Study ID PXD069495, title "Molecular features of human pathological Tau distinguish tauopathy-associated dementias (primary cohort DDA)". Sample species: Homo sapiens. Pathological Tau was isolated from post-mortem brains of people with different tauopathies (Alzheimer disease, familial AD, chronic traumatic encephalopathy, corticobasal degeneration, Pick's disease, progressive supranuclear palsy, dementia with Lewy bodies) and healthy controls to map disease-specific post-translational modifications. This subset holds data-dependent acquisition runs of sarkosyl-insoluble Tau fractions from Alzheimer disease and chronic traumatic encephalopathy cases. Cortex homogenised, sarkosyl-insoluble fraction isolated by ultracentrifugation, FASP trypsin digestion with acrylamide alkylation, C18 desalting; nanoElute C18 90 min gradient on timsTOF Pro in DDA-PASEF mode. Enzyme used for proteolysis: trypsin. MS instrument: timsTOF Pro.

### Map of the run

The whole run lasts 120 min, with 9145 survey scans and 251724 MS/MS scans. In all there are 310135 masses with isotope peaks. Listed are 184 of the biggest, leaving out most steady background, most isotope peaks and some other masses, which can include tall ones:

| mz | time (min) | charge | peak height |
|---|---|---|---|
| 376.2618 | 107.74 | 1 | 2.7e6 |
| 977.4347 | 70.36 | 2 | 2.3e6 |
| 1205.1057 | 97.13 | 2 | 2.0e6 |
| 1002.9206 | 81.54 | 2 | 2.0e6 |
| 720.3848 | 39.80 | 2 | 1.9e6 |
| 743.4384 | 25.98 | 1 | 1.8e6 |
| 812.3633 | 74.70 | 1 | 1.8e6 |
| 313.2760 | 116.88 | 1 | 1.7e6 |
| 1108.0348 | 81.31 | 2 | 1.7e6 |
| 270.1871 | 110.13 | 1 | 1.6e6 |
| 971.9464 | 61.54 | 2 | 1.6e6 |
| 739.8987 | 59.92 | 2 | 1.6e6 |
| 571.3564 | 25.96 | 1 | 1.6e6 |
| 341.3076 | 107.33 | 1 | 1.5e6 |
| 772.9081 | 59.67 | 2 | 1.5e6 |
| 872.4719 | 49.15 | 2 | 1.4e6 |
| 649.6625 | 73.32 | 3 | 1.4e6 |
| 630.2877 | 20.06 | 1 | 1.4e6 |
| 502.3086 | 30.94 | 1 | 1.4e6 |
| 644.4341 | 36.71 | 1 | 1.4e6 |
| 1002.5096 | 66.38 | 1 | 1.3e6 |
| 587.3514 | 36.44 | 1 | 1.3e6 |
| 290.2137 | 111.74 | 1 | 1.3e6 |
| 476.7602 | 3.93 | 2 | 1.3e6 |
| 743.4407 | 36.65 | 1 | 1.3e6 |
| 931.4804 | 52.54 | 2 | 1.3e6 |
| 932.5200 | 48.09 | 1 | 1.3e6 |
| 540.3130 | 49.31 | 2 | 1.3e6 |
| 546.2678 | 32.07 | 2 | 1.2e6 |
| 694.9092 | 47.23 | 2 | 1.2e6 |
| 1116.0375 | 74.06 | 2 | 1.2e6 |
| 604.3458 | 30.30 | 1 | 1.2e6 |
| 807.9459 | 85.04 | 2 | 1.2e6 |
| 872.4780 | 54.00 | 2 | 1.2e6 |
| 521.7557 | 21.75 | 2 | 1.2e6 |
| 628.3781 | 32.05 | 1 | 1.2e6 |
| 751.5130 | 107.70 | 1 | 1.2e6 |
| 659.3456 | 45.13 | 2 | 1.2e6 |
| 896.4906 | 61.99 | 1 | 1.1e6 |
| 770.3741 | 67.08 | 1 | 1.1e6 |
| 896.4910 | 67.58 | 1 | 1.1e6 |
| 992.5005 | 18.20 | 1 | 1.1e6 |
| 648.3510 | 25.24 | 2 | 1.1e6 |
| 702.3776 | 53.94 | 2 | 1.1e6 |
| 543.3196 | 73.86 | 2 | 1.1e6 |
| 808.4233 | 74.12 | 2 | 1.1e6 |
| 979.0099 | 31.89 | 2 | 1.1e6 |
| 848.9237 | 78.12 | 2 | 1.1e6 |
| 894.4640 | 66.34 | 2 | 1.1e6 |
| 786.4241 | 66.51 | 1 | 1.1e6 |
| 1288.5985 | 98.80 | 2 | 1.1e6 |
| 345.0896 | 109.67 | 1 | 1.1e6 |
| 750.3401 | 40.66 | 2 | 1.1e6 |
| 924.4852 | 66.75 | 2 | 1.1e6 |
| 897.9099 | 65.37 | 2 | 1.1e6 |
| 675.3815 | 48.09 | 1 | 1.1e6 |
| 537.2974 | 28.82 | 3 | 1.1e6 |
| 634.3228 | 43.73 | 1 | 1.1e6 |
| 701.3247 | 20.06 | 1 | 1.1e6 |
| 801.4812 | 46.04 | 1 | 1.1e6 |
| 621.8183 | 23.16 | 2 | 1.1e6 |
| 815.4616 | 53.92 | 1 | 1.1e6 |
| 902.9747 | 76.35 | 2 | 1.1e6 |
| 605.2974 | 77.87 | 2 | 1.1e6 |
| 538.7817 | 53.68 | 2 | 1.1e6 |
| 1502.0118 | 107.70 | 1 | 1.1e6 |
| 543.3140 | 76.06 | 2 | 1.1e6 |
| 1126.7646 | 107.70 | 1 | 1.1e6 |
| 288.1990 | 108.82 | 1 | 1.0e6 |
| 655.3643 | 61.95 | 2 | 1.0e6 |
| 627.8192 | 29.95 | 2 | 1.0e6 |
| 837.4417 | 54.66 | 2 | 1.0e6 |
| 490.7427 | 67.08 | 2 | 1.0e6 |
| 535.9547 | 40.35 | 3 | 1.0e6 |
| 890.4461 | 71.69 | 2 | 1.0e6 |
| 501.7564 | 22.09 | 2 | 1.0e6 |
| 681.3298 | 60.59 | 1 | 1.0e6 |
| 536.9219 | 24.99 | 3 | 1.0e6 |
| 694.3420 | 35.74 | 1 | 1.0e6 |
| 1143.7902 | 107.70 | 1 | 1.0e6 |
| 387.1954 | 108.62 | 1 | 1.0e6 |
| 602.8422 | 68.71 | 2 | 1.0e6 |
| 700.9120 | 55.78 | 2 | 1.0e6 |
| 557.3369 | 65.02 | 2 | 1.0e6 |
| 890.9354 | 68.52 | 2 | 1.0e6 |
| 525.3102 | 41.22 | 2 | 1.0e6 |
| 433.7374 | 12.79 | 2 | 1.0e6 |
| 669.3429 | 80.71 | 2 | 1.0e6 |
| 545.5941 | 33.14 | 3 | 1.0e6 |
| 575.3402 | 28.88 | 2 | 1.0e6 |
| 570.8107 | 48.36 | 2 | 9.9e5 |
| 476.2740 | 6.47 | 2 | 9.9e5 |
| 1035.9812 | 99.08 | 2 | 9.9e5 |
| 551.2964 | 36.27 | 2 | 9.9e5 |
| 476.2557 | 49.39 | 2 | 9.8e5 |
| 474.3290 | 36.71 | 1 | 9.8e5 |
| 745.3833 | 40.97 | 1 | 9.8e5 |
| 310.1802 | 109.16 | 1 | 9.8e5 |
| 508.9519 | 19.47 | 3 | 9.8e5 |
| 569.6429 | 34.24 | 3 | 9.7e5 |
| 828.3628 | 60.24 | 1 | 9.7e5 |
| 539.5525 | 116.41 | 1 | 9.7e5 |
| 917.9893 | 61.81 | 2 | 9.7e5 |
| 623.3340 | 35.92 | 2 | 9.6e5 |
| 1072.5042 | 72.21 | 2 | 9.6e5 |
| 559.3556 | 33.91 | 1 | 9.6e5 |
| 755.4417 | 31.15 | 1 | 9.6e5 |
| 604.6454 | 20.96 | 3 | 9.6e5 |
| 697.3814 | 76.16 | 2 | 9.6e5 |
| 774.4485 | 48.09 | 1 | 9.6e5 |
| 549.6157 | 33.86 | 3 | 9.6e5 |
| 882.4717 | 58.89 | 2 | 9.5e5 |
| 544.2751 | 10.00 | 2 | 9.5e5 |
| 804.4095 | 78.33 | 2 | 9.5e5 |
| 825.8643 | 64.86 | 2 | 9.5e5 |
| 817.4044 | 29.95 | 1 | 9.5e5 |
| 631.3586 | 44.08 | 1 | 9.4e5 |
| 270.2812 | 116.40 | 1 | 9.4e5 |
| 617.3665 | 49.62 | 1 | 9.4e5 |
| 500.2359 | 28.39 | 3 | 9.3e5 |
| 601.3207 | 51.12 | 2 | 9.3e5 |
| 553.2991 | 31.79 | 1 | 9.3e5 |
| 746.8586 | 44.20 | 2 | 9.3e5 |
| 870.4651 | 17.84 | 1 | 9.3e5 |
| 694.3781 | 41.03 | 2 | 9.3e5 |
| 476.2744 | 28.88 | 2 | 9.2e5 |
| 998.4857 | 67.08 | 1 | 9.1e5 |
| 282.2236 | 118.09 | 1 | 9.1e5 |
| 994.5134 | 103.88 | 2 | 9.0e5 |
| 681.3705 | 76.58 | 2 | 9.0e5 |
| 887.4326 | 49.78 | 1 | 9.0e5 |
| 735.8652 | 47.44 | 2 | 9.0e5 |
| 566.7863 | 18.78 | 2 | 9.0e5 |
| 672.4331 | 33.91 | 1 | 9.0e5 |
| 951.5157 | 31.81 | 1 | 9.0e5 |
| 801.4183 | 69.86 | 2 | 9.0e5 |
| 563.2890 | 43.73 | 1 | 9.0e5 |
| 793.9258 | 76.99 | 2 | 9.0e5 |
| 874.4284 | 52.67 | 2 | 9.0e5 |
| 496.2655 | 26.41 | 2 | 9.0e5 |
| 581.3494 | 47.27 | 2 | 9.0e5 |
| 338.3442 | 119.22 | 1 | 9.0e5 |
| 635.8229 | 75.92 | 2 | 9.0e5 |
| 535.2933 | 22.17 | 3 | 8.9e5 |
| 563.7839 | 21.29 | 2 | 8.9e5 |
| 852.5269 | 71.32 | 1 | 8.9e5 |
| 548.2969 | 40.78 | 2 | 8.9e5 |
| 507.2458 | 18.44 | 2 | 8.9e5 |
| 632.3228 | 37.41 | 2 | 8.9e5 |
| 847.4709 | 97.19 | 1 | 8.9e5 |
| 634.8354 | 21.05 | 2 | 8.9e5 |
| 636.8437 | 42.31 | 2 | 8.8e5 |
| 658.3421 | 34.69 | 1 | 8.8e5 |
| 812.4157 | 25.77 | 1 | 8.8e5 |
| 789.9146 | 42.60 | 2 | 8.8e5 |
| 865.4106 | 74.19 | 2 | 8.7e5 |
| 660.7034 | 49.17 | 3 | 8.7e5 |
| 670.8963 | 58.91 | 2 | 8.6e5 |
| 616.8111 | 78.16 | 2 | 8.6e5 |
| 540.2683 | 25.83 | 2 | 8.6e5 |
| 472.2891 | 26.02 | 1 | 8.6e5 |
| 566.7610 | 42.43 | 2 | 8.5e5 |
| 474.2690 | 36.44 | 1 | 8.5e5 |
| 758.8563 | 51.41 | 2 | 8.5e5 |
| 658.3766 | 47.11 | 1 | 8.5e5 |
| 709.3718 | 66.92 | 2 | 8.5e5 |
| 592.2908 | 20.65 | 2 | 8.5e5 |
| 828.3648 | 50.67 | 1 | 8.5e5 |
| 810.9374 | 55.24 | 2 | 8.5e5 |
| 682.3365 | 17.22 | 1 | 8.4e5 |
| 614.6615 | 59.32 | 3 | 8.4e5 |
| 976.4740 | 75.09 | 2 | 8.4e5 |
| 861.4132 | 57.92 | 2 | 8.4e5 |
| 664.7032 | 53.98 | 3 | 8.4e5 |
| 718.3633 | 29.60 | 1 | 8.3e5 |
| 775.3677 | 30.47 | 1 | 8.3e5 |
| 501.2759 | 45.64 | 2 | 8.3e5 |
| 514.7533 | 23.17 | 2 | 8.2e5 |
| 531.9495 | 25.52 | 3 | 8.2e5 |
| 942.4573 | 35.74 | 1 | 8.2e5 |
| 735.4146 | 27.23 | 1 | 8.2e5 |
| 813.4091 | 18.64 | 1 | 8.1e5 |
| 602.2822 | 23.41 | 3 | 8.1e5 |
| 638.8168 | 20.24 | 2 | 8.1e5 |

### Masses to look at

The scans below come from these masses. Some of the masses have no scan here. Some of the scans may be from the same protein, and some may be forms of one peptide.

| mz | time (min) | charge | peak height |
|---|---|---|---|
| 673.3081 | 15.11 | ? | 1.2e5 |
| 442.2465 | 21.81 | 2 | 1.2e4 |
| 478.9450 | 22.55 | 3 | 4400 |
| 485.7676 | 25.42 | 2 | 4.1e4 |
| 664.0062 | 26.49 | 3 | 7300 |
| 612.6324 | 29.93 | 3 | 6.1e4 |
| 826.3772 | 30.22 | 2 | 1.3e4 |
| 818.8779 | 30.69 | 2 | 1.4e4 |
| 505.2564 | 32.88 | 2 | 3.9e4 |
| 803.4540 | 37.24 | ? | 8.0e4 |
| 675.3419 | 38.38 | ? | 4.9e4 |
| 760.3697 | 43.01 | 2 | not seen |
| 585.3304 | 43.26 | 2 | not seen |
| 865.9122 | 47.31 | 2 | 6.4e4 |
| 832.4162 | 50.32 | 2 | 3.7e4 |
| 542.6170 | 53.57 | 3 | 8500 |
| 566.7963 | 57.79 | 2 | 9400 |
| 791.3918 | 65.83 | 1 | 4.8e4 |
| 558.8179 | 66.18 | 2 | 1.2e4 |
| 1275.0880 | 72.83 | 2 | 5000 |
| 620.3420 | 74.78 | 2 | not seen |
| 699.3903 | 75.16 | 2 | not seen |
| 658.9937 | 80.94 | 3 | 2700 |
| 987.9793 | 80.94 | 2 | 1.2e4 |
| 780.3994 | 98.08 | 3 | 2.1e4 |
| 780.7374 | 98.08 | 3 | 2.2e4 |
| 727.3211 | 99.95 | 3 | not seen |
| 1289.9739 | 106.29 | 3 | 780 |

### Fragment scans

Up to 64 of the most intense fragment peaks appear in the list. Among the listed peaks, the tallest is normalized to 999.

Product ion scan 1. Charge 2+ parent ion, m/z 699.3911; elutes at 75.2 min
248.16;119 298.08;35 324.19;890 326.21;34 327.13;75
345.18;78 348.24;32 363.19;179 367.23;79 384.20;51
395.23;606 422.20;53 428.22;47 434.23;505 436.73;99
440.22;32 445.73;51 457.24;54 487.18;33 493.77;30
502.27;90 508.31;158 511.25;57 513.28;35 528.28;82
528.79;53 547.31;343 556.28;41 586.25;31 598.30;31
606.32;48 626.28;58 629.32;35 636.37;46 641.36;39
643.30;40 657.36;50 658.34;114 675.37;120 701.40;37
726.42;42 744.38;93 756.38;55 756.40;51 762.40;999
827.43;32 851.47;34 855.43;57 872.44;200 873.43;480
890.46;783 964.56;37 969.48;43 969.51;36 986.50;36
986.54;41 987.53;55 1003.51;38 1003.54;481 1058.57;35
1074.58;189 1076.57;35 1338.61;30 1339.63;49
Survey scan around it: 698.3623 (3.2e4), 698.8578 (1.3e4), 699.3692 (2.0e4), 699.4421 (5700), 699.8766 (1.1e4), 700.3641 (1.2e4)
Suggested sequence: (-17.03)-QVLALQSQLADTK
Posterior probability: 0.99
Source protein: Myosin-10 (MYH10, P35580)
Peak assignments: 248.16 -> y2, 363.19 -> y3, 434.23 -> y4, 547.31 -> y5, 675.37 -> y6, 762.40 -> y7, 890.46 -> y8, 445.73 -> y8²⁺, 1003.54 -> y9, 502.27 -> y9²⁺, 1074.58 -> y10, 324.19 -> b3, 395.23 -> b4, 508.31 -> b5, 636.37 -> b6, 851.47 -> b8, 964.56 -> b9, 345.18 -> y3-H2O, 657.36 -> y6-H2O, 658.34 -> y6-NH3, 744.38 -> y7-H2O, 872.44 -> y8-H2O, 873.43 -> y8-NH3, 436.73 -> y8-H2O²⁺, 986.50 -> y9-NH3, 528.79 -> y10-H2O²⁺, 367.23 -> a4, 428.22 -> internal QLAD, 457.24 -> internal LQSQ

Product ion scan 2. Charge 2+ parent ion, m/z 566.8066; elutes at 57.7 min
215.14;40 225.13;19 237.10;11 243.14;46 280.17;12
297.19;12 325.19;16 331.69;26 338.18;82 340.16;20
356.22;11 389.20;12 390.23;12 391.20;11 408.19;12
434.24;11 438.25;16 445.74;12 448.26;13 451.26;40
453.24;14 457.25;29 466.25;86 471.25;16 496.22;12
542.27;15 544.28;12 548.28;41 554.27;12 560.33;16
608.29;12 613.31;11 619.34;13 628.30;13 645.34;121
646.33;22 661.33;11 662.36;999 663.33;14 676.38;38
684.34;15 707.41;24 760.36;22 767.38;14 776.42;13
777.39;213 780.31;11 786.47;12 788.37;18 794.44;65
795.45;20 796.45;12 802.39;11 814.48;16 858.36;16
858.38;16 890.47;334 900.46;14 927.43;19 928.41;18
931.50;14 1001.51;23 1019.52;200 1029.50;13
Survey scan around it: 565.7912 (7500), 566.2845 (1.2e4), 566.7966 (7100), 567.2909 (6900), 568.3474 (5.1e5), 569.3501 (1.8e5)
Suggested sequence: LELDPNLYR
Posterior probability: 0.99
Source protein: Myosin-10 (MYH10, P35580) (or a close relative)
Peak assignments: 338.18 -> y2, 451.26 -> y3, 662.36 -> y5, 331.69 -> y5²⁺, 777.39 -> y6, 389.20 -> y6²⁺, 890.47 -> y7, 445.74 -> y7²⁺, 1019.52 -> y8, 243.14 -> b2, 356.22 -> b3, 471.25 -> b4, 434.24 -> y3-NH3, 548.28 -> y4-NH3, 645.34 -> y5-NH3, 760.36 -> y6-NH3, 1001.51 -> y8-H2O, 453.24 -> b4-H2O, 215.14 -> a2, 325.19 -> internal PNL, 391.20 -> internal NLY

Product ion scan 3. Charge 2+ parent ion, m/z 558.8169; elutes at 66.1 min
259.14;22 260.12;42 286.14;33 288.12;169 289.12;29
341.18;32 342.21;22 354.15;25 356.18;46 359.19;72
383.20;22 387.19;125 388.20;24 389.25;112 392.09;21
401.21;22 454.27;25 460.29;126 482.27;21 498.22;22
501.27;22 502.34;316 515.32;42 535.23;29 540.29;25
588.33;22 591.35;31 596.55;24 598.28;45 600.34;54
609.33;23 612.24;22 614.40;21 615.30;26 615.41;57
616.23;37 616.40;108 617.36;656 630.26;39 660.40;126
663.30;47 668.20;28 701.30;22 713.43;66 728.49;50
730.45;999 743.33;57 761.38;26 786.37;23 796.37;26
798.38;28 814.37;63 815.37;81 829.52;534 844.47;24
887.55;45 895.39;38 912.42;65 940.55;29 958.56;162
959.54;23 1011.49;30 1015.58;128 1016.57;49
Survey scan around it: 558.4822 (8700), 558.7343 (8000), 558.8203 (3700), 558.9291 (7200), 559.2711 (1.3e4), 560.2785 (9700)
Suggested sequence: TGEVLDILTR
Posterior probability: 0.99
Source protein: Flotillin-1 (FLOT1, O75955)
Peak assignments: 389.25 -> y3, 502.34 -> y4, 617.36 -> y5, 730.45 -> y6, 829.52 -> y7, 958.56 -> y8, 1015.58 -> y9, 288.12 -> b3, 387.19 -> b4, 615.30 -> b6, 259.14 -> y2-NH3, 600.34 -> y5-NH3, 940.55 -> y8-H2O, 260.12 -> a3, 359.19 -> a4, 286.14 -> internal GEV, 342.21 -> internal EVL

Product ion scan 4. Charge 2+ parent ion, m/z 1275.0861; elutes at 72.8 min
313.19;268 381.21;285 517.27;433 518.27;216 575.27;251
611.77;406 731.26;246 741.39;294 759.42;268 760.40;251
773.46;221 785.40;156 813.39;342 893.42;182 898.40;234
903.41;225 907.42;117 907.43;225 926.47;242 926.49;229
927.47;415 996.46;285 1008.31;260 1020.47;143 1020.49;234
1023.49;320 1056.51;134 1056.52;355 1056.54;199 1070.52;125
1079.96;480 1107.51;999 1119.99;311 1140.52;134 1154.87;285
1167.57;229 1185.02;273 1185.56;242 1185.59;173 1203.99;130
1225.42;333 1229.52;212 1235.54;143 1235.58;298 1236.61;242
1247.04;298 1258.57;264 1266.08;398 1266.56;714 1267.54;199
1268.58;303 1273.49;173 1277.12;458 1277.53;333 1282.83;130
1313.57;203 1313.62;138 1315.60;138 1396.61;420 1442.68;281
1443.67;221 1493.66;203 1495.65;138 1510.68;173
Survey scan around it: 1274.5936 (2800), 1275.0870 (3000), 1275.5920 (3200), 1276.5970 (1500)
Suggested sequence: IAQLEEELEEEQSNM(+15.99)ELLNDR with an M+1 precursor
Posterior probability: 0.55
Next best: other - 0.45
Source protein: Myosin-10 (MYH10, P35580), if the peptide is right
Peak assignments: 517.27 -> y4, 1020.47 -> y8, 1107.51 -> y9, 1235.58 -> y10, 1493.66 -> y12, 313.19 -> b3, 813.39 -> b7, 926.49 -> b8, 1313.62 -> b11, 741.39 -> y6-H2O, 1510.68 -> b13-H2O, 1266.08 -> precursor-NH3²⁺

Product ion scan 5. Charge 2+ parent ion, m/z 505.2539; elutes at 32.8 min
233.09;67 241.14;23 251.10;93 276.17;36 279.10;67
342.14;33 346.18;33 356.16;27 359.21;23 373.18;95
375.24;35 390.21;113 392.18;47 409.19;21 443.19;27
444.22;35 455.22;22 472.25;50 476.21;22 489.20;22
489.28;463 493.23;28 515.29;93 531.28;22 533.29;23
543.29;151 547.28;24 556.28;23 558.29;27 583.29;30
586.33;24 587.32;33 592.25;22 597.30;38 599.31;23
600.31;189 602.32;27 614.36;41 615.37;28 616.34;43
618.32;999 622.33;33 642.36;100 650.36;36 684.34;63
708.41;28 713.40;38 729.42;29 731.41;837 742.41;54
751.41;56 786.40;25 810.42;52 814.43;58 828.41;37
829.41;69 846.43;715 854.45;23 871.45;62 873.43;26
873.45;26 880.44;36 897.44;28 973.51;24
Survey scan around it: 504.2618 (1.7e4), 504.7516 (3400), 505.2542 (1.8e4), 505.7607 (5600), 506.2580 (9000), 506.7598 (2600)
Suggested sequence: YDIEVNTR
Posterior probability: 0.99
Source protein: Flotillin-1 (FLOT1, O75955)
Peak assignments: 276.17 -> y2, 390.21 -> y3, 489.28 -> y4, 618.32 -> y5, 731.41 -> y6, 846.43 -> y7, 279.10 -> b2, 392.18 -> b3, 373.18 -> y3-NH3, 472.25 -> y4-NH3, 600.31 -> y5-H2O, 713.40 -> y6-H2O, 828.41 -> y7-H2O, 829.41 -> y7-NH3, 251.10 -> a2

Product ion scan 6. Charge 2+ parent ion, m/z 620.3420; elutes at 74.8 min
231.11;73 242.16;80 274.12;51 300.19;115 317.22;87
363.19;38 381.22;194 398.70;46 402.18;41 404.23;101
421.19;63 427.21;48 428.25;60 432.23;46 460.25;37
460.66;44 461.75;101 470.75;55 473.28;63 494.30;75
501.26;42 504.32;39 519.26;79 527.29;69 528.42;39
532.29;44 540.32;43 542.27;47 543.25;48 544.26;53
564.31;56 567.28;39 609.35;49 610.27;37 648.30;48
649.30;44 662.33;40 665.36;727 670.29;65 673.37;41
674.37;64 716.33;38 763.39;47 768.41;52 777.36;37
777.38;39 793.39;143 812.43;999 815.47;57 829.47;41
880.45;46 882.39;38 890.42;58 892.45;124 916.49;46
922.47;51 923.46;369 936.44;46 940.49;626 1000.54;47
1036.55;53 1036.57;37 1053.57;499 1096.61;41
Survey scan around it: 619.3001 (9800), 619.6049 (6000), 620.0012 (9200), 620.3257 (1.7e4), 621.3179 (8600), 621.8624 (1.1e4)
Suggested sequence: SVLQFGNISFK
Posterior probability: 0.99
Source protein: Myosin-10 (MYH10, P35580)
Peak assignments: 381.22 -> y3, 494.30 -> y4, 665.36 -> y6, 812.43 -> y7, 940.49 -> y8, 470.75 -> y8²⁺, 1053.57 -> y9, 527.29 -> y9²⁺, 300.19 -> b3, 428.25 -> b4, 922.47 -> y8-H2O, 923.46 -> y8-NH3, 1036.55 -> y9-NH3, 432.23 -> internal FGNI

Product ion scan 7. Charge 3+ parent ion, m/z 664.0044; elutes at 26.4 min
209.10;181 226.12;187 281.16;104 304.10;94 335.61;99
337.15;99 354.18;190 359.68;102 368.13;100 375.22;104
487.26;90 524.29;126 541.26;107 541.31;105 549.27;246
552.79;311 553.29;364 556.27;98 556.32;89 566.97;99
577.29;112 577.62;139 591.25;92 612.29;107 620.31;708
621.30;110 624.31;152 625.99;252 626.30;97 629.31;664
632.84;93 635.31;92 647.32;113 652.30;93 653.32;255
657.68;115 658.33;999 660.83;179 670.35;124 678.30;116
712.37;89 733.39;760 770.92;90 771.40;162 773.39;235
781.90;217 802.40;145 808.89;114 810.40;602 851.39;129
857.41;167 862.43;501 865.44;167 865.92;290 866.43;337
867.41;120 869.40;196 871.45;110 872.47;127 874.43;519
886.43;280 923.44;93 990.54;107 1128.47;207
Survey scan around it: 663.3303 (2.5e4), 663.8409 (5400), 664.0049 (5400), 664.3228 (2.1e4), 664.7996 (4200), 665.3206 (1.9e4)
Suggested sequence: NKQGLETDNKELAC(+71.04)EVK
Posterior probability: 0.99
Source protein: Myosin-10 (MYH10, P35580)
Peak assignments: 375.22 -> y3, 549.27 -> y4, 620.31 -> y5, 733.39 -> y6, 862.43 -> y7, 990.54 -> y8, 552.79 -> y9²⁺, 660.83 -> y11²⁺, 781.90 -> y13²⁺, 810.40 -> y14²⁺, 874.43 -> y15²⁺, 541.31 -> b5, 670.35 -> b6, 771.40 -> b7, 886.43 -> b8, 629.31 -> b11²⁺, 487.26 -> y8-NH3²⁺, 865.92 -> y15-NH3²⁺, 226.12 -> b2-NH3, 354.18 -> b3-NH3, 869.40 -> b8-NH3, 556.27 -> b10-NH3²⁺, 304.10 -> internal C(+71.04)E, 553.29 -> y9²⁺ iso1, 866.43 -> y15-NH3²⁺ iso1

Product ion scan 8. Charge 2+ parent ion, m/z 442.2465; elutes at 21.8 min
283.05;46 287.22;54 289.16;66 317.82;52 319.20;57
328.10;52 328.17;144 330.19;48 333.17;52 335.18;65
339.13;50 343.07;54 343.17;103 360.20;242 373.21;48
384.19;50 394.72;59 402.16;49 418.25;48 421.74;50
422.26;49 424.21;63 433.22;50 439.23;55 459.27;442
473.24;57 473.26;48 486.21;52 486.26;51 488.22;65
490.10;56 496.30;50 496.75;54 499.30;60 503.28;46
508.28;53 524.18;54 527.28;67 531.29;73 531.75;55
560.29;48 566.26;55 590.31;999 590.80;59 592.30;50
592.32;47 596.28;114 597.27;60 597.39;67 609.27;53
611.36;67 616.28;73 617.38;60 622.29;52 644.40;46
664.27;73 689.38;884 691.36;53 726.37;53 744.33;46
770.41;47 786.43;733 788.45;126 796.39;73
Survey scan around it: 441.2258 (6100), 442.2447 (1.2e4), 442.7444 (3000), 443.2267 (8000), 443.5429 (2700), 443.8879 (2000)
Suggested sequence: PPVMVAGGR
Posterior probability: 0.99
Source protein: Flotillin-1 (FLOT1, O75955)
Peak assignments: 289.16 -> y3, 360.20 -> y4, 459.27 -> y5, 590.31 -> y6, 689.38 -> y7, 786.43 -> y8, 343.17 -> y4-NH3, 691.36 -> b8-H2O, 328.17 -> internal PVM

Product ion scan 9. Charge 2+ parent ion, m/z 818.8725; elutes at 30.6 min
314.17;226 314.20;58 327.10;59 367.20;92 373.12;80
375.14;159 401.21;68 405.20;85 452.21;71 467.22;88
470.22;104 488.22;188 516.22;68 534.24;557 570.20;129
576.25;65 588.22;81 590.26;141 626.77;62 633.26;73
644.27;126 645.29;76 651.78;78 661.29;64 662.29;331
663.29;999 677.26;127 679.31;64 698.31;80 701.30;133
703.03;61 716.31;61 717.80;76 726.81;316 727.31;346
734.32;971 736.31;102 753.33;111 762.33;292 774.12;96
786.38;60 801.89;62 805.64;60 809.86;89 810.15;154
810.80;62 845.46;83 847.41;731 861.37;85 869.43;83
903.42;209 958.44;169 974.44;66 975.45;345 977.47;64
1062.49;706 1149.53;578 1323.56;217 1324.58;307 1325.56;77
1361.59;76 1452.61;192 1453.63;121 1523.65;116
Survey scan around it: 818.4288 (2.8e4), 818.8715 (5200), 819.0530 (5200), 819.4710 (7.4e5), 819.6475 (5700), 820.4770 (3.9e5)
Suggested sequence: IAEC(+71.04)SSQLAEEEEK
Posterior probability: 0.99
Source protein: Myosin-10 (MYH10, P35580)
Peak assignments: 405.20 -> y3, 534.24 -> y4, 663.29 -> y5, 734.32 -> y6, 847.41 -> y7, 975.45 -> y8, 1062.49 -> y9, 1149.53 -> y10, 1323.56 -> y11, 1452.61 -> y12, 726.81 -> y12²⁺, 1523.65 -> y13, 762.33 -> y13²⁺, 314.17 -> b3, 488.22 -> b4, 662.29 -> b6, 903.42 -> b8, 1361.59 -> b12, 516.22 -> y4-H2O, 716.31 -> y6-H2O, 958.44 -> y8-NH3, 717.80 -> y12-H2O²⁺, 753.33 -> y13-H2O²⁺, 644.27 -> b6-H2O, 809.86 -> precursor-H2O²⁺, 375.14 -> internal AEC(+71.04), 727.31 -> y12²⁺ iso1, 1324.58 -> y11 iso1

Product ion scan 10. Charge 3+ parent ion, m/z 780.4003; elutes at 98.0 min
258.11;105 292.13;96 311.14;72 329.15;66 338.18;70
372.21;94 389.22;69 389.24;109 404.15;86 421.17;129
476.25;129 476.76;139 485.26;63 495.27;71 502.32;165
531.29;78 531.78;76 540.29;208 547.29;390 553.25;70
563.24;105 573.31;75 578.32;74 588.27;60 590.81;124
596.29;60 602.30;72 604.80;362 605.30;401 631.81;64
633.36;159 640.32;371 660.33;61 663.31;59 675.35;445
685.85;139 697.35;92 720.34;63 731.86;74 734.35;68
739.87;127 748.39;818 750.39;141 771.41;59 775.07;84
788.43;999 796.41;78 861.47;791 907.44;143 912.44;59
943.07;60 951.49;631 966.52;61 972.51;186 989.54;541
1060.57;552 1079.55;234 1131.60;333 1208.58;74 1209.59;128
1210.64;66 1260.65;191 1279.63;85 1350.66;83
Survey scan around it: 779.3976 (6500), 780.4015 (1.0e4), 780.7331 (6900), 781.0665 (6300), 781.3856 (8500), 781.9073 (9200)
Suggested sequence: KAEAFQLYQEAAQLDMLLEK
Posterior probability: 0.99
Source protein: Flotillin-1 (FLOT1, O75955)
Peak assignments: 389.24 -> y3, 502.32 -> y4, 633.36 -> y5, 748.39 -> y6, 861.47 -> y7, 989.54 -> y8, 495.27 -> y8²⁺, 1060.57 -> y9, 1131.60 -> y10, 1260.65 -> y11, 547.29 -> b5, 675.35 -> b6, 338.18 -> b6²⁺, 788.43 -> b7, 951.49 -> b8, 476.25 -> b8²⁺, 1079.55 -> b9, 540.29 -> b9²⁺, 1208.58 -> b10, 604.80 -> b10²⁺, 1279.63 -> b11, 640.32 -> b11²⁺, 1350.66 -> b12, 739.87 -> b13²⁺, 796.41 -> b14²⁺, 372.21 -> y3-NH3, 972.51 -> y8-NH3, 685.85 -> y12-H2O²⁺, 771.41 -> b7-NH3, 596.29 -> b10-NH3²⁺, 631.81 -> b11-NH3²⁺, 292.13 -> internal YQ, 311.14 -> internal QEA-H2O, 329.15 -> internal QEA, 421.17 -> internal YQE, 476.76 -> b8²⁺ iso1, 605.30 -> b10²⁺ iso1

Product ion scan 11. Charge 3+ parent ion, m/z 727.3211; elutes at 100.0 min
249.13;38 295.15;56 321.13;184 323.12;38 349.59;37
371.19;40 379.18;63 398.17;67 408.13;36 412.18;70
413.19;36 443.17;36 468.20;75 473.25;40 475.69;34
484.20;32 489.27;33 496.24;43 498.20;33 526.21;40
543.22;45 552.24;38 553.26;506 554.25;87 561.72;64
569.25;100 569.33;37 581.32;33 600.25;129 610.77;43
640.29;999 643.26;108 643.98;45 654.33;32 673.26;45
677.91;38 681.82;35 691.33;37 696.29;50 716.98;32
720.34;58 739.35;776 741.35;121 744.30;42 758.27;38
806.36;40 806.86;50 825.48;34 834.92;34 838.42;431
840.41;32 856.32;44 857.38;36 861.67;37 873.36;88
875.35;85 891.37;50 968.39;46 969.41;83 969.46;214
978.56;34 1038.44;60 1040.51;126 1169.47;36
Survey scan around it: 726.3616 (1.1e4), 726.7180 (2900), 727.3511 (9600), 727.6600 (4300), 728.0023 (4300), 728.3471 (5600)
Suggested sequence: (+42.01)-MFFTC(+71.04)GPNEAMVVSGFC(+71.04)R
Posterior probability: 0.99
Source protein: Flotillin-1 (FLOT1, O75955)
Peak assignments: 496.24 -> y3, 553.26 -> y4, 640.29 -> y5, 739.35 -> y6, 838.42 -> y7, 969.46 -> y8, 1040.51 -> y9, 806.36 -> y14²⁺, 321.13 -> b2, 468.20 -> b3, 569.25 -> b4, 681.82 -> y12-H2O²⁺, 249.13 -> internal FT, 398.17 -> internal GPNE, 412.18 -> internal PNEA, 443.17 -> internal C(+71.04)GPN, 806.86 -> y14²⁺ iso1

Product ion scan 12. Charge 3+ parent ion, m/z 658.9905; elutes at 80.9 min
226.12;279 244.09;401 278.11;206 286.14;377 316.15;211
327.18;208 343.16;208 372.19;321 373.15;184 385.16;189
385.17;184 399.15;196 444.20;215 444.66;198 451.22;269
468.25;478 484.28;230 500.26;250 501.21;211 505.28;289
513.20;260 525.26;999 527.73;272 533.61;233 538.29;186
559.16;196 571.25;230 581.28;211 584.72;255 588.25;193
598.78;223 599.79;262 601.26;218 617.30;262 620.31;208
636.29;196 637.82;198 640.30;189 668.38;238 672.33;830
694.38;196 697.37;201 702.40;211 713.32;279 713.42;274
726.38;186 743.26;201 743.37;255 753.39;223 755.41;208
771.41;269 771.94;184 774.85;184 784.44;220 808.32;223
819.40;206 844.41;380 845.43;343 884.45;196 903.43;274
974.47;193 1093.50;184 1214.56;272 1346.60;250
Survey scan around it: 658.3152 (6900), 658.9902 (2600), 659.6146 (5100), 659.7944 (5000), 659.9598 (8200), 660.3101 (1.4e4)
Suggested sequence: VGLDQVTGMTETAFGSAYK
Posterior probability: 0.90
Source protein: Myosin-10 (MYH10, P35580)
Peak assignments: 468.25 -> y4, 525.26 -> y5, 672.33 -> y6, 743.37 -> y7, 372.19 -> y7²⁺, 844.41 -> y8, 451.22 -> y4-NH3, 1346.60 -> y13-NH3, 1214.56 -> b12-H2O, 444.20 -> internal DQVT

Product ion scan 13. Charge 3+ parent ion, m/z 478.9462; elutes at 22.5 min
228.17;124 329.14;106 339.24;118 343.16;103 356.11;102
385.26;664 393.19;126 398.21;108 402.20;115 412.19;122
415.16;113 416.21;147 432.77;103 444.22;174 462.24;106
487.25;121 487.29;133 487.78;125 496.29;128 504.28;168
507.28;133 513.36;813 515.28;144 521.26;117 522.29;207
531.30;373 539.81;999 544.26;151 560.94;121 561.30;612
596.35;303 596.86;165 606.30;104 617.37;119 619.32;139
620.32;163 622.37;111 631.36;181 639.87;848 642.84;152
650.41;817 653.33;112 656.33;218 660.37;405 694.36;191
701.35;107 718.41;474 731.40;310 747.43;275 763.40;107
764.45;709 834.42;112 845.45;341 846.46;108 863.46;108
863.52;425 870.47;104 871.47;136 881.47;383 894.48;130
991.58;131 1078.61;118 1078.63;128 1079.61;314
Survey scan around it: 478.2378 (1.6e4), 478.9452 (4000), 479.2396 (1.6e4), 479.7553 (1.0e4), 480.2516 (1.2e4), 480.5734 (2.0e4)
Suggested sequence: GVSISQVNHKPLR
Posterior probability: 0.99
Source protein: Flotillin-1 (FLOT1, O75955)
Peak assignments: 385.26 -> y3, 513.36 -> y4, 650.41 -> y5, 764.45 -> y6, 863.52 -> y7, 991.58 -> y8, 496.29 -> y8²⁺, 1078.61 -> y9, 539.81 -> y9²⁺, 596.35 -> y10²⁺, 639.87 -> y11²⁺, 747.43 -> y6-NH3, 487.78 -> y8-NH3²⁺, 531.30 -> y9-NH3²⁺, 631.36 -> y11-NH3²⁺, 416.21 -> internal SISQ

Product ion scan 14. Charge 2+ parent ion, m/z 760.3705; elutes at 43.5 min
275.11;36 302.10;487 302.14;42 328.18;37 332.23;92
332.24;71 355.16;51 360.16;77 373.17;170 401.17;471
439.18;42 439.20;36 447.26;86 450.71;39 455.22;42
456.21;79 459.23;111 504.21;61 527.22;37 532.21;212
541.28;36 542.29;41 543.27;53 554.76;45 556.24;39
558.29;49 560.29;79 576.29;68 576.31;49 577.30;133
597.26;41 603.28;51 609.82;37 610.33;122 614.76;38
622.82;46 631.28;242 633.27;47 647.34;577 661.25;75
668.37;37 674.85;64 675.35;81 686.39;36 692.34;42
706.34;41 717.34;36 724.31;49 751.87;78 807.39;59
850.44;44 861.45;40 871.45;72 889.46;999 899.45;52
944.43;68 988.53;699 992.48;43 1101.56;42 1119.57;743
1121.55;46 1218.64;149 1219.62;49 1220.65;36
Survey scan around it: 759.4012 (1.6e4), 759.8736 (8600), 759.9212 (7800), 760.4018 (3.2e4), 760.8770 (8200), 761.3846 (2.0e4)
Suggested sequence: GDEVMVELAEN(+0.98)GKK
Posterior probability: 0.98
Source protein: Myosin-10 (MYH10, P35580)
Peak assignments: 332.23 -> y3, 447.26 -> y4, 576.29 -> y5, 647.34 -> y6, 889.46 -> y8, 988.53 -> y9, 1119.57 -> y10, 560.29 -> y10²⁺, 1218.64 -> y11, 609.82 -> y11²⁺, 302.10 -> b3, 401.17 -> b4, 532.21 -> b5, 631.28 -> b6, 944.43 -> b9, 558.29 -> y5-H2O, 871.45 -> y8-H2O, 1101.56 -> y10-H2O, 373.17 -> a4, 504.21 -> a5, 603.28 -> a6, 459.23 -> internal EVMV

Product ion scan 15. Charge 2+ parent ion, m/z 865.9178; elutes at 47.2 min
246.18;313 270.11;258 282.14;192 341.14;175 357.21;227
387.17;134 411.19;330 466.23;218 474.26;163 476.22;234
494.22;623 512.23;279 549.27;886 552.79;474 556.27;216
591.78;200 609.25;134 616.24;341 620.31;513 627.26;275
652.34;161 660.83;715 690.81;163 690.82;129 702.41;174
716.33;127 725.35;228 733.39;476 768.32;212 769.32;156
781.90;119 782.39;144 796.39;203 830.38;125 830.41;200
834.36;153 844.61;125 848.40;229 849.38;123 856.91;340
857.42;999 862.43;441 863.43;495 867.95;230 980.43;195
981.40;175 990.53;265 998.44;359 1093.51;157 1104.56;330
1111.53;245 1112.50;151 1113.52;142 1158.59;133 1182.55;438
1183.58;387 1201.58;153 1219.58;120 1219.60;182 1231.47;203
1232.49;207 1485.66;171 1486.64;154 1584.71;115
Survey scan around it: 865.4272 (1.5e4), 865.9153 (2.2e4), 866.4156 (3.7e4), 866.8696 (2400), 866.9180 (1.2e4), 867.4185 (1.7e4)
Relative to scan 7, this peptide measures about 259.17 Da lighter. The peaks in common include that scan's y4, y5, y6, y7, y8, y9²⁺, y11²⁺ and y13²⁺. Moved by the same mass: scan 7's b5 to 282.14 (b3 here), b6 to 411.19 (b4 here), b7 to 512.23 (b5 here), b8 to 627.26 (b6 here).
Suggested sequence: (-17.03)-QGLETDNKELAC(+71.04)EVK
Posterior probability: 0.99
Source protein: Myosin-10 (MYH10, P35580)
Peak assignments: 246.18 -> y2, 549.27 -> y4, 620.31 -> y5, 733.39 -> y6, 862.43 -> y7, 990.53 -> y8, 1104.56 -> y9, 552.79 -> y9²⁺, 1219.60 -> y10, 660.83 -> y11²⁺, 725.35 -> y12²⁺, 781.90 -> y13²⁺, 282.14 -> b3, 411.19 -> b4, 512.23 -> b5, 627.26 -> b6, 998.44 -> b9, 1111.53 -> b10, 556.27 -> b10²⁺, 1182.55 -> b11, 591.78 -> b11²⁺, 1485.66 -> b13, 1584.71 -> b14, 357.21 -> y3-H2O, 1201.58 -> y10-H2O, 494.22 -> b5-H2O, 609.25 -> b6-H2O, 980.43 -> b9-H2O, 981.40 -> b9-NH3, 1093.51 -> b10-H2O, 856.91 -> precursor-H2O²⁺, 857.42 -> precursor-NH3²⁺, 782.39 -> y13²⁺ iso1

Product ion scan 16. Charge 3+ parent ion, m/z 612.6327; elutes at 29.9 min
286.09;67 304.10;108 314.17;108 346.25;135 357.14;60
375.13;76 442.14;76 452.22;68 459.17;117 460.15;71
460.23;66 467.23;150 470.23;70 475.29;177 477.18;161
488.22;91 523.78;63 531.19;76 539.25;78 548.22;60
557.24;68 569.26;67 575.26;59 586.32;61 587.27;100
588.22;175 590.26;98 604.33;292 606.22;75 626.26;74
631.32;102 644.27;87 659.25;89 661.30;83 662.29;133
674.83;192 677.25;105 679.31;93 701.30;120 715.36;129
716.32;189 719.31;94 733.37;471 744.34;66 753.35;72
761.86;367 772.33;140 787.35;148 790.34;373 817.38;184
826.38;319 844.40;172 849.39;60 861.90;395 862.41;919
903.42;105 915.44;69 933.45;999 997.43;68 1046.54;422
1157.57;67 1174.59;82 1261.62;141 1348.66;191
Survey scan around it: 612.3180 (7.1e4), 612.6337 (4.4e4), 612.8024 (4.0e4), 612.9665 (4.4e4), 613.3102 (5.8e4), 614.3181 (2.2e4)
Compared with scan 9, the neutral mass is about 199.15 Da heavier. The peaks in common include scan 9's b3, b4, b6 and b8. Shifted by that mass: that scan's y3 to 604.33 (y5 here), y4 to 733.37 (y6 here), y6 to 933.45 (y8 here), y7 to 1046.54 (y9 here), y8 to 1174.59 (y10 here).
Suggested sequence: IAEC(+71.04)SSQLAEEEEKAK
Posterior probability: 0.99
Source protein: Myosin-10 (MYH10, P35580)
Peak assignments: 346.25 -> y3, 475.29 -> y4, 604.33 -> y5, 733.37 -> y6, 862.41 -> y7, 933.45 -> y8, 467.23 -> y8²⁺, 1046.54 -> y9, 523.78 -> y9²⁺, 1174.59 -> y10, 1261.62 -> y11, 631.32 -> y11²⁺, 1348.66 -> y12, 674.83 -> y12²⁺, 761.86 -> y13²⁺, 826.38 -> y14²⁺, 861.90 -> y15²⁺, 314.17 -> b3, 488.22 -> b4, 575.26 -> b5, 662.29 -> b6, 790.34 -> b7, 903.42 -> b8, 586.32 -> y5-H2O, 715.36 -> y6-H2O, 844.40 -> y7-H2O, 915.44 -> y8-H2O, 1157.57 -> y10-NH3, 753.35 -> y13-NH3²⁺, 817.38 -> y14-H2O²⁺, 557.24 -> b5-H2O, 644.27 -> b6-H2O, 772.33 -> b7-H2O, 460.23 -> a4, 286.09 -> internal EC(+71.04)-H2O, 304.10 -> internal EC(+71.04), 375.13 -> internal AEC(+71.04), 459.17 -> internal AEEE, 477.18 -> internal C(+71.04)SSQ

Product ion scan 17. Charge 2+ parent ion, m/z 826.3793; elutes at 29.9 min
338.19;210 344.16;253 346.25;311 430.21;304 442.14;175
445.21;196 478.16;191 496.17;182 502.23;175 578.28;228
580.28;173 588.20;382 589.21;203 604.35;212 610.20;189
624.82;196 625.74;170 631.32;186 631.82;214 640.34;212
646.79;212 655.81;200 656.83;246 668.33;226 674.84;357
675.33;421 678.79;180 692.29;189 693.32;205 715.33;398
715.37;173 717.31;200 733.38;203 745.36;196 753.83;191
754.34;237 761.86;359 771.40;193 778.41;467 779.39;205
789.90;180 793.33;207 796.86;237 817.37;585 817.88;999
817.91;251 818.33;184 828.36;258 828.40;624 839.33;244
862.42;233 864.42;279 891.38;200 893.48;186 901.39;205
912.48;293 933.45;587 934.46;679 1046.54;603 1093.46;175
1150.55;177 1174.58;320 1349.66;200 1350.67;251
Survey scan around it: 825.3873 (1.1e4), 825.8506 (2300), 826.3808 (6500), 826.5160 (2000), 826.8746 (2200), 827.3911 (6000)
Against scan 16, this peptide measures about 184.13 Da lighter. The peaks in common include that scan's y6, y7, y8, y9, y10, y11²⁺, y12²⁺ and y13²⁺. Moved by the same mass: that scan's b6 to 478.16 (b4 here).
Suggested sequence: EC(+71.04)SSQLAEEEEKAK
Posterior probability: 0.99
Source protein: Myosin-10 (MYH10, P35580)
Peak assignments: 346.25 -> y3, 733.38 -> y6, 862.42 -> y7, 933.45 -> y8, 1046.54 -> y9, 1174.58 -> y10, 631.32 -> y11²⁺, 674.84 -> y12²⁺, 761.86 -> y13²⁺, 478.16 -> b4, 715.37 -> y6-H2O, 588.20 -> b5-H2O, 901.39 -> b8-H2O, 817.37 -> precursor-H2O²⁺, 817.88 -> precursor-NH3²⁺, 631.82 -> y11²⁺ iso1

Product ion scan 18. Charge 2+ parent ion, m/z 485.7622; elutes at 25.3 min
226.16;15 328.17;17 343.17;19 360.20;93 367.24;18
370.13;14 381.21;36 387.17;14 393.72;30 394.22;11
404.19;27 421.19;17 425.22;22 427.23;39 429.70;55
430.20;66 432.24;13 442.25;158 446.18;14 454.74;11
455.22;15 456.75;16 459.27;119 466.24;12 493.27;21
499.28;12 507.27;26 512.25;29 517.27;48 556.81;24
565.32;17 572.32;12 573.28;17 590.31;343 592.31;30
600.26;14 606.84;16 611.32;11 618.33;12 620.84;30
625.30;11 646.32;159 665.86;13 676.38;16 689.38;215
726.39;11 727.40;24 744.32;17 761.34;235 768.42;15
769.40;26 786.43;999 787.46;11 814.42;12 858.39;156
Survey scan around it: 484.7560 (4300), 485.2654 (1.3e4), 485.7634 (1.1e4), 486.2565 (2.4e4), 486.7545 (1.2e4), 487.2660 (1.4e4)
Relative to scan 8, the neutral mass is about 87.03 Da heavier. Shared peaks include scan 8's y4, y5, y6, y7 and y8.
Suggested sequence: SPPVMVAGGR
Posterior probability: 0.99
Source protein: Flotillin-1 (FLOT1, O75955)
Peak assignments: 360.20 -> y4, 459.27 -> y5, 590.31 -> y6, 689.38 -> y7, 786.43 -> y8, 393.72 -> y8²⁺, 442.25 -> y9²⁺, 381.21 -> b4, 512.25 -> b5, 611.32 -> b6, 343.17 -> y4-NH3, 573.28 -> y6-NH3, 769.40 -> y8-NH3, 425.22 -> internal PPVM, 427.23 -> internal PVMV

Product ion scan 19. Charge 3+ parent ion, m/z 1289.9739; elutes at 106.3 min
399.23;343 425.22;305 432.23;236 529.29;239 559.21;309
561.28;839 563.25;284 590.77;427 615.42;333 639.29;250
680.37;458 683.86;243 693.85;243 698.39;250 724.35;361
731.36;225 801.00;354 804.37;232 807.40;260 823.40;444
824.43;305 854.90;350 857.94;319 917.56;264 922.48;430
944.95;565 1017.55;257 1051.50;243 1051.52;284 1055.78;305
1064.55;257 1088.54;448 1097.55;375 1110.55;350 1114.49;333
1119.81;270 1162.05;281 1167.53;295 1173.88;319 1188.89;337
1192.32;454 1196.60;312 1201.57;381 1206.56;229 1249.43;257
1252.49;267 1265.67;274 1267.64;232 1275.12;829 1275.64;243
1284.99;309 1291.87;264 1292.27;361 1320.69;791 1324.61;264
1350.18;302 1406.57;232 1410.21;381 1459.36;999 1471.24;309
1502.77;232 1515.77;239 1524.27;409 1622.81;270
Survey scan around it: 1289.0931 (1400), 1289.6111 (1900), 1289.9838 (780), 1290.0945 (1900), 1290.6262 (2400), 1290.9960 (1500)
Suggested sequence: IGEVQVAC(+71.04)GLNQTVEEFVGELNFGLVEVVYEWAR
Posterior probability: 0.60
Next best: other - 0.40
Source protein: Superkiller complex protein 2 (SKIC2, Q15477), if the peptide is right
Peak assignments: 432.23 -> y3, 561.28 -> y4, 724.35 -> y5, 823.40 -> y6, 922.48 -> y7, 1051.52 -> y8, 1320.69 -> y11, 399.23 -> b4, 680.37 -> b7-NH3

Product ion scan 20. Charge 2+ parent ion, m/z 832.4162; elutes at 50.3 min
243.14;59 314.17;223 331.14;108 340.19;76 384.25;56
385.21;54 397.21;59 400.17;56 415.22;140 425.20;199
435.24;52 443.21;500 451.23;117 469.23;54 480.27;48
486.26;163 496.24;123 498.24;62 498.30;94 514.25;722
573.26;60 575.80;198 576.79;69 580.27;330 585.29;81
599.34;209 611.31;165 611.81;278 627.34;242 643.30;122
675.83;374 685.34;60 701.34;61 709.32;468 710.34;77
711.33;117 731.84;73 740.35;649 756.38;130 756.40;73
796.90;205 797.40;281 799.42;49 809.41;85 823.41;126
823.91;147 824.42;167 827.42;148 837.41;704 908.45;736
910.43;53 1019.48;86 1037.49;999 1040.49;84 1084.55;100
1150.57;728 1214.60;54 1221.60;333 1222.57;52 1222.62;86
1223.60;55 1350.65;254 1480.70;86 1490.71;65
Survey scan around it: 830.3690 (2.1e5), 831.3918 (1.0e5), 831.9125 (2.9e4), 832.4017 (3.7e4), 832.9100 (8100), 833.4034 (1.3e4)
Suggested sequence: ALEEALEAKEEFER
Posterior probability: 0.99
Source protein: Myosin-10 (MYH10, P35580)
Peak assignments: 451.23 -> y3, 580.27 -> y4, 709.32 -> y5, 837.41 -> y6, 908.45 -> y7, 1037.49 -> y8, 1150.57 -> y9, 575.80 -> y9²⁺, 611.31 -> y10²⁺, 1350.65 -> y11, 675.83 -> y11²⁺, 740.35 -> y12²⁺, 796.90 -> y13²⁺, 314.17 -> b3, 443.21 -> b4, 514.25 -> b5, 627.34 -> b6, 756.38 -> b7, 827.42 -> b8, 1084.55 -> b10, 1019.48 -> y8-H2O, 731.84 -> y12-NH3²⁺, 425.20 -> b4-H2O, 496.24 -> b5-H2O, 809.41 -> b8-H2O, 415.22 -> a4, 486.26 -> a5, 599.34 -> a6, 799.42 -> a8, 823.41 -> precursor-H2O²⁺, 243.14 -> internal LE, 385.21 -> internal ALEA, 797.40 -> y13²⁺ iso1, 823.91 -> precursor-H2O²⁺ iso1, 824.42 -> precursor-H2O²⁺ iso2

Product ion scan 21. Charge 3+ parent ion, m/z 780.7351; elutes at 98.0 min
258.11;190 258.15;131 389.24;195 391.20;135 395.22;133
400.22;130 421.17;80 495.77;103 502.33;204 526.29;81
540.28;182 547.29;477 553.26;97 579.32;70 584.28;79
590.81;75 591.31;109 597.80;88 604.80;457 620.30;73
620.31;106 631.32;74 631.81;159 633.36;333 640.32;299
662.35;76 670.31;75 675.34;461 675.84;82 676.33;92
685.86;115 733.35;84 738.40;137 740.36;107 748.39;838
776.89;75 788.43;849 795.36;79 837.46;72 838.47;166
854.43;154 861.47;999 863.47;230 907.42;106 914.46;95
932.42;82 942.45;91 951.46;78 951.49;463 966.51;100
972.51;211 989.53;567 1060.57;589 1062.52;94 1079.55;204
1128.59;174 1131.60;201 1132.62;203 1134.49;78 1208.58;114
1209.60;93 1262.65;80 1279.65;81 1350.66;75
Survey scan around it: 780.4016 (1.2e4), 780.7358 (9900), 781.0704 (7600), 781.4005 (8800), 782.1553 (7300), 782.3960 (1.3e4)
Suggested sequence: KAEAFQLYQEAAQLDMLLEK with an M+1 precursor
Posterior probability: 0.90
Source protein: Flotillin-1 (FLOT1, O75955)
Peak assignments: 389.24 -> y3, 502.33 -> y4, 633.36 -> y5, 748.39 -> y6, 861.47 -> y7, 989.53 -> y8, 1060.57 -> y9, 1131.60 -> y10, 400.22 -> b4, 547.29 -> b5, 675.34 -> b6, 788.43 -> b7, 951.49 -> b8, 1079.55 -> b9, 540.28 -> b9²⁺, 1208.58 -> b10, 604.80 -> b10²⁺, 1279.65 -> b11, 640.32 -> b11²⁺, 1350.66 -> b12, 675.84 -> b12²⁺, 258.15 -> y2-H2O, 972.51 -> y8-NH3, 685.86 -> y12-H2O²⁺, 1062.52 -> b9-NH3, 631.32 -> b11-H2O²⁺, 631.81 -> b11-NH3²⁺, 258.11 -> internal QE, 421.17 -> internal YQE

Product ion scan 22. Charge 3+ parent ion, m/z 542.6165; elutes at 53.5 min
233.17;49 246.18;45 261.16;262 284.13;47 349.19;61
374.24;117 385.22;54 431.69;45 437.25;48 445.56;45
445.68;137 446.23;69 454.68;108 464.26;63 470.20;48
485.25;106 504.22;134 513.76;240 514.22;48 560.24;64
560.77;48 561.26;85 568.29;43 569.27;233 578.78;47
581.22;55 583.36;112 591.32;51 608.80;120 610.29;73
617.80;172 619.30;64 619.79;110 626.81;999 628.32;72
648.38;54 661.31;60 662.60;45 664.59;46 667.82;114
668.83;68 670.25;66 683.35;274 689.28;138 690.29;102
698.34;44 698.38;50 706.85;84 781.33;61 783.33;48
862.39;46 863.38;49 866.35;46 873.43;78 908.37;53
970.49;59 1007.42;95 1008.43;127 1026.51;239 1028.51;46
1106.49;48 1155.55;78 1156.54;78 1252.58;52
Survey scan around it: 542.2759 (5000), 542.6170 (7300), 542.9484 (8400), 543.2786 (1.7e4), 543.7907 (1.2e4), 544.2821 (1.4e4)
Suggested sequence: LFLPEGPC(+71.04)DHTVVK
Posterior probability: 0.99
Source protein: Superkiller complex protein 2 (SKIC2, Q15477)
Peak assignments: 246.18 -> y2, 583.36 -> y5, 698.38 -> y6, 485.25 -> y8²⁺, 1026.51 -> y9, 513.76 -> y9²⁺, 1155.55 -> y10, 626.81 -> y11²⁺, 683.35 -> y12²⁺, 261.16 -> b2, 374.24 -> b3, 569.27 -> y10-H2O²⁺, 617.80 -> y11-H2O²⁺, 437.25 -> internal HTVV, 670.25 -> internal PEGPC(+71.04)D

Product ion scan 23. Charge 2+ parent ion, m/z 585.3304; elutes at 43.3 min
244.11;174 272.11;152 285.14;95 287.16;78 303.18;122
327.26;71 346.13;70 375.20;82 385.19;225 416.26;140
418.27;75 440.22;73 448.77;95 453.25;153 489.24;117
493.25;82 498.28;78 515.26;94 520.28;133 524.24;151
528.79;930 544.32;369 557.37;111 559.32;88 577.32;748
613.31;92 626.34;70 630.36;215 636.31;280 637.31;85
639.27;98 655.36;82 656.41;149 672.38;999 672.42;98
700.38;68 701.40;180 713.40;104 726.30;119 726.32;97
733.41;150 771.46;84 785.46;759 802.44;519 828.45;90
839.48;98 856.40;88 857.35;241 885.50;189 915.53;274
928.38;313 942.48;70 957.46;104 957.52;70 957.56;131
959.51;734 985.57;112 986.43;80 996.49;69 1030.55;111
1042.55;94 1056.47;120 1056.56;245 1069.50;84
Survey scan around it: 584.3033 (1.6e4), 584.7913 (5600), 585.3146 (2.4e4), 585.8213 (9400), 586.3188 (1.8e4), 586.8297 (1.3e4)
Suggested sequence: LPC(+71.04)IQQIQR
Posterior probability: 0.99
Source protein: Flotillin-1 (FLOT1, O75955)
Peak assignments: 303.18 -> y2, 416.26 -> y3, 544.32 -> y4, 672.38 -> y5, 785.46 -> y6, 959.51 -> y7, 1056.56 -> y8, 528.79 -> y8²⁺, 385.19 -> b3, 498.28 -> b4, 626.34 -> b5, 655.36 -> y5-NH3, 942.48 -> y7-NH3

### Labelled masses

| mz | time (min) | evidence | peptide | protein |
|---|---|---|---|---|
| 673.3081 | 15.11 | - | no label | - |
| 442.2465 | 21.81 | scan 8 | PPVMVAGGR | FLOT1 |
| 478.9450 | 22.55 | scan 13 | GVSISQVNHKPLR | FLOT1 |
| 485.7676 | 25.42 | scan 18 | SPPVMVAGGR | FLOT1 |
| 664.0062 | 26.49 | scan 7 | NKQGLETDNKELAC(+71.04)EVK | MYH10 |
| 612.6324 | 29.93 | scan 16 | IAEC(+71.04)SSQLAEEEEKAK | MYH10 |
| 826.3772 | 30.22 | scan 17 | EC(+71.04)SSQLAEEEEKAK | MYH10 |
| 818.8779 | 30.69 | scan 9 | IAEC(+71.04)SSQLAEEEEK | MYH10 |
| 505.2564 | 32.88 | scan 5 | YDIEVNTR | FLOT1 |
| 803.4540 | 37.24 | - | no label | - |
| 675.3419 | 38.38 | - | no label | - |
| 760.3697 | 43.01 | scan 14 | GDEVMVELAEN(+0.98)GKK | MYH10 |
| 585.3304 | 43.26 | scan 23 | LPC(+71.04)IQQIQR | FLOT1 |
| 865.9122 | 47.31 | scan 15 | (-17.03)-QGLETDNKELAC(+71.04)EVK | MYH10 |
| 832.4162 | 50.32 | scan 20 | ALEEALEAKEEFER | MYH10 |
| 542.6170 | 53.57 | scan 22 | LFLPEGPC(+71.04)DHTVVK | SKIC2 |
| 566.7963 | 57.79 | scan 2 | LELDPNLYR | MYH10 (or a close relative) |
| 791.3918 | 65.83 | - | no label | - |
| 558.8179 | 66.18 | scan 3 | TGEVLDILTR | FLOT1 |
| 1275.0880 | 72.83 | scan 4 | IAQLEEELEEEQSNM(+15.99)ELLNDR with an M+1 precursor (uncertain) | MYH10, if the peptide is right |
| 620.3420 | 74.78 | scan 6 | SVLQFGNISFK | MYH10 |
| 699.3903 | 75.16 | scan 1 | (-17.03)-QVLALQSQLADTK | MYH10 |
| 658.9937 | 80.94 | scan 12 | VGLDQVTGMTETAFGSAYK | MYH10 |
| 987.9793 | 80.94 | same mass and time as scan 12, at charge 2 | VGLDQVTGMTETAFGSAYK | MYH10 |
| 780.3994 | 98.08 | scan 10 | KAEAFQLYQEAAQLDMLLEK | FLOT1 |
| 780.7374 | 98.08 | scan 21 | KAEAFQLYQEAAQLDMLLEK with an M+1 precursor | FLOT1 |
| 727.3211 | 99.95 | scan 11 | (+42.01)-MFFTC(+71.04)GPNEAMVVSGFC(+71.04)R | FLOT1 |
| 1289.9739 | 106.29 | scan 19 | IGEVQVAC(+71.04)GLNQTVEEFVGELNFGLVEVVYEWAR (uncertain) | SKIC2, if the peptide is right |

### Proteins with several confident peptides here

- Scans 1, 2, 6, 7, 9, 12, 14, 15, 16, 17 and 20: 11 peptides of Myosin-10 (MYH10, P35580). These scans cover residues 55-68, 352-362, 626-644, 754-762, 1008-1023, 1225-1241, 1365-1377 and 1491-1504 of its 1976 residues. 1 of the peptides could also come from a close relative. Scan 4 may belong here too.
- Scans 3, 5, 8, 10, 11, 13, 18, 21 and 23: 8 peptides of Flotillin-1 (FLOT1, O75955). These scans cover residues 1-28, 32-40, 223-230, 341-360, 394-403 and 413-425 of its 427 residues.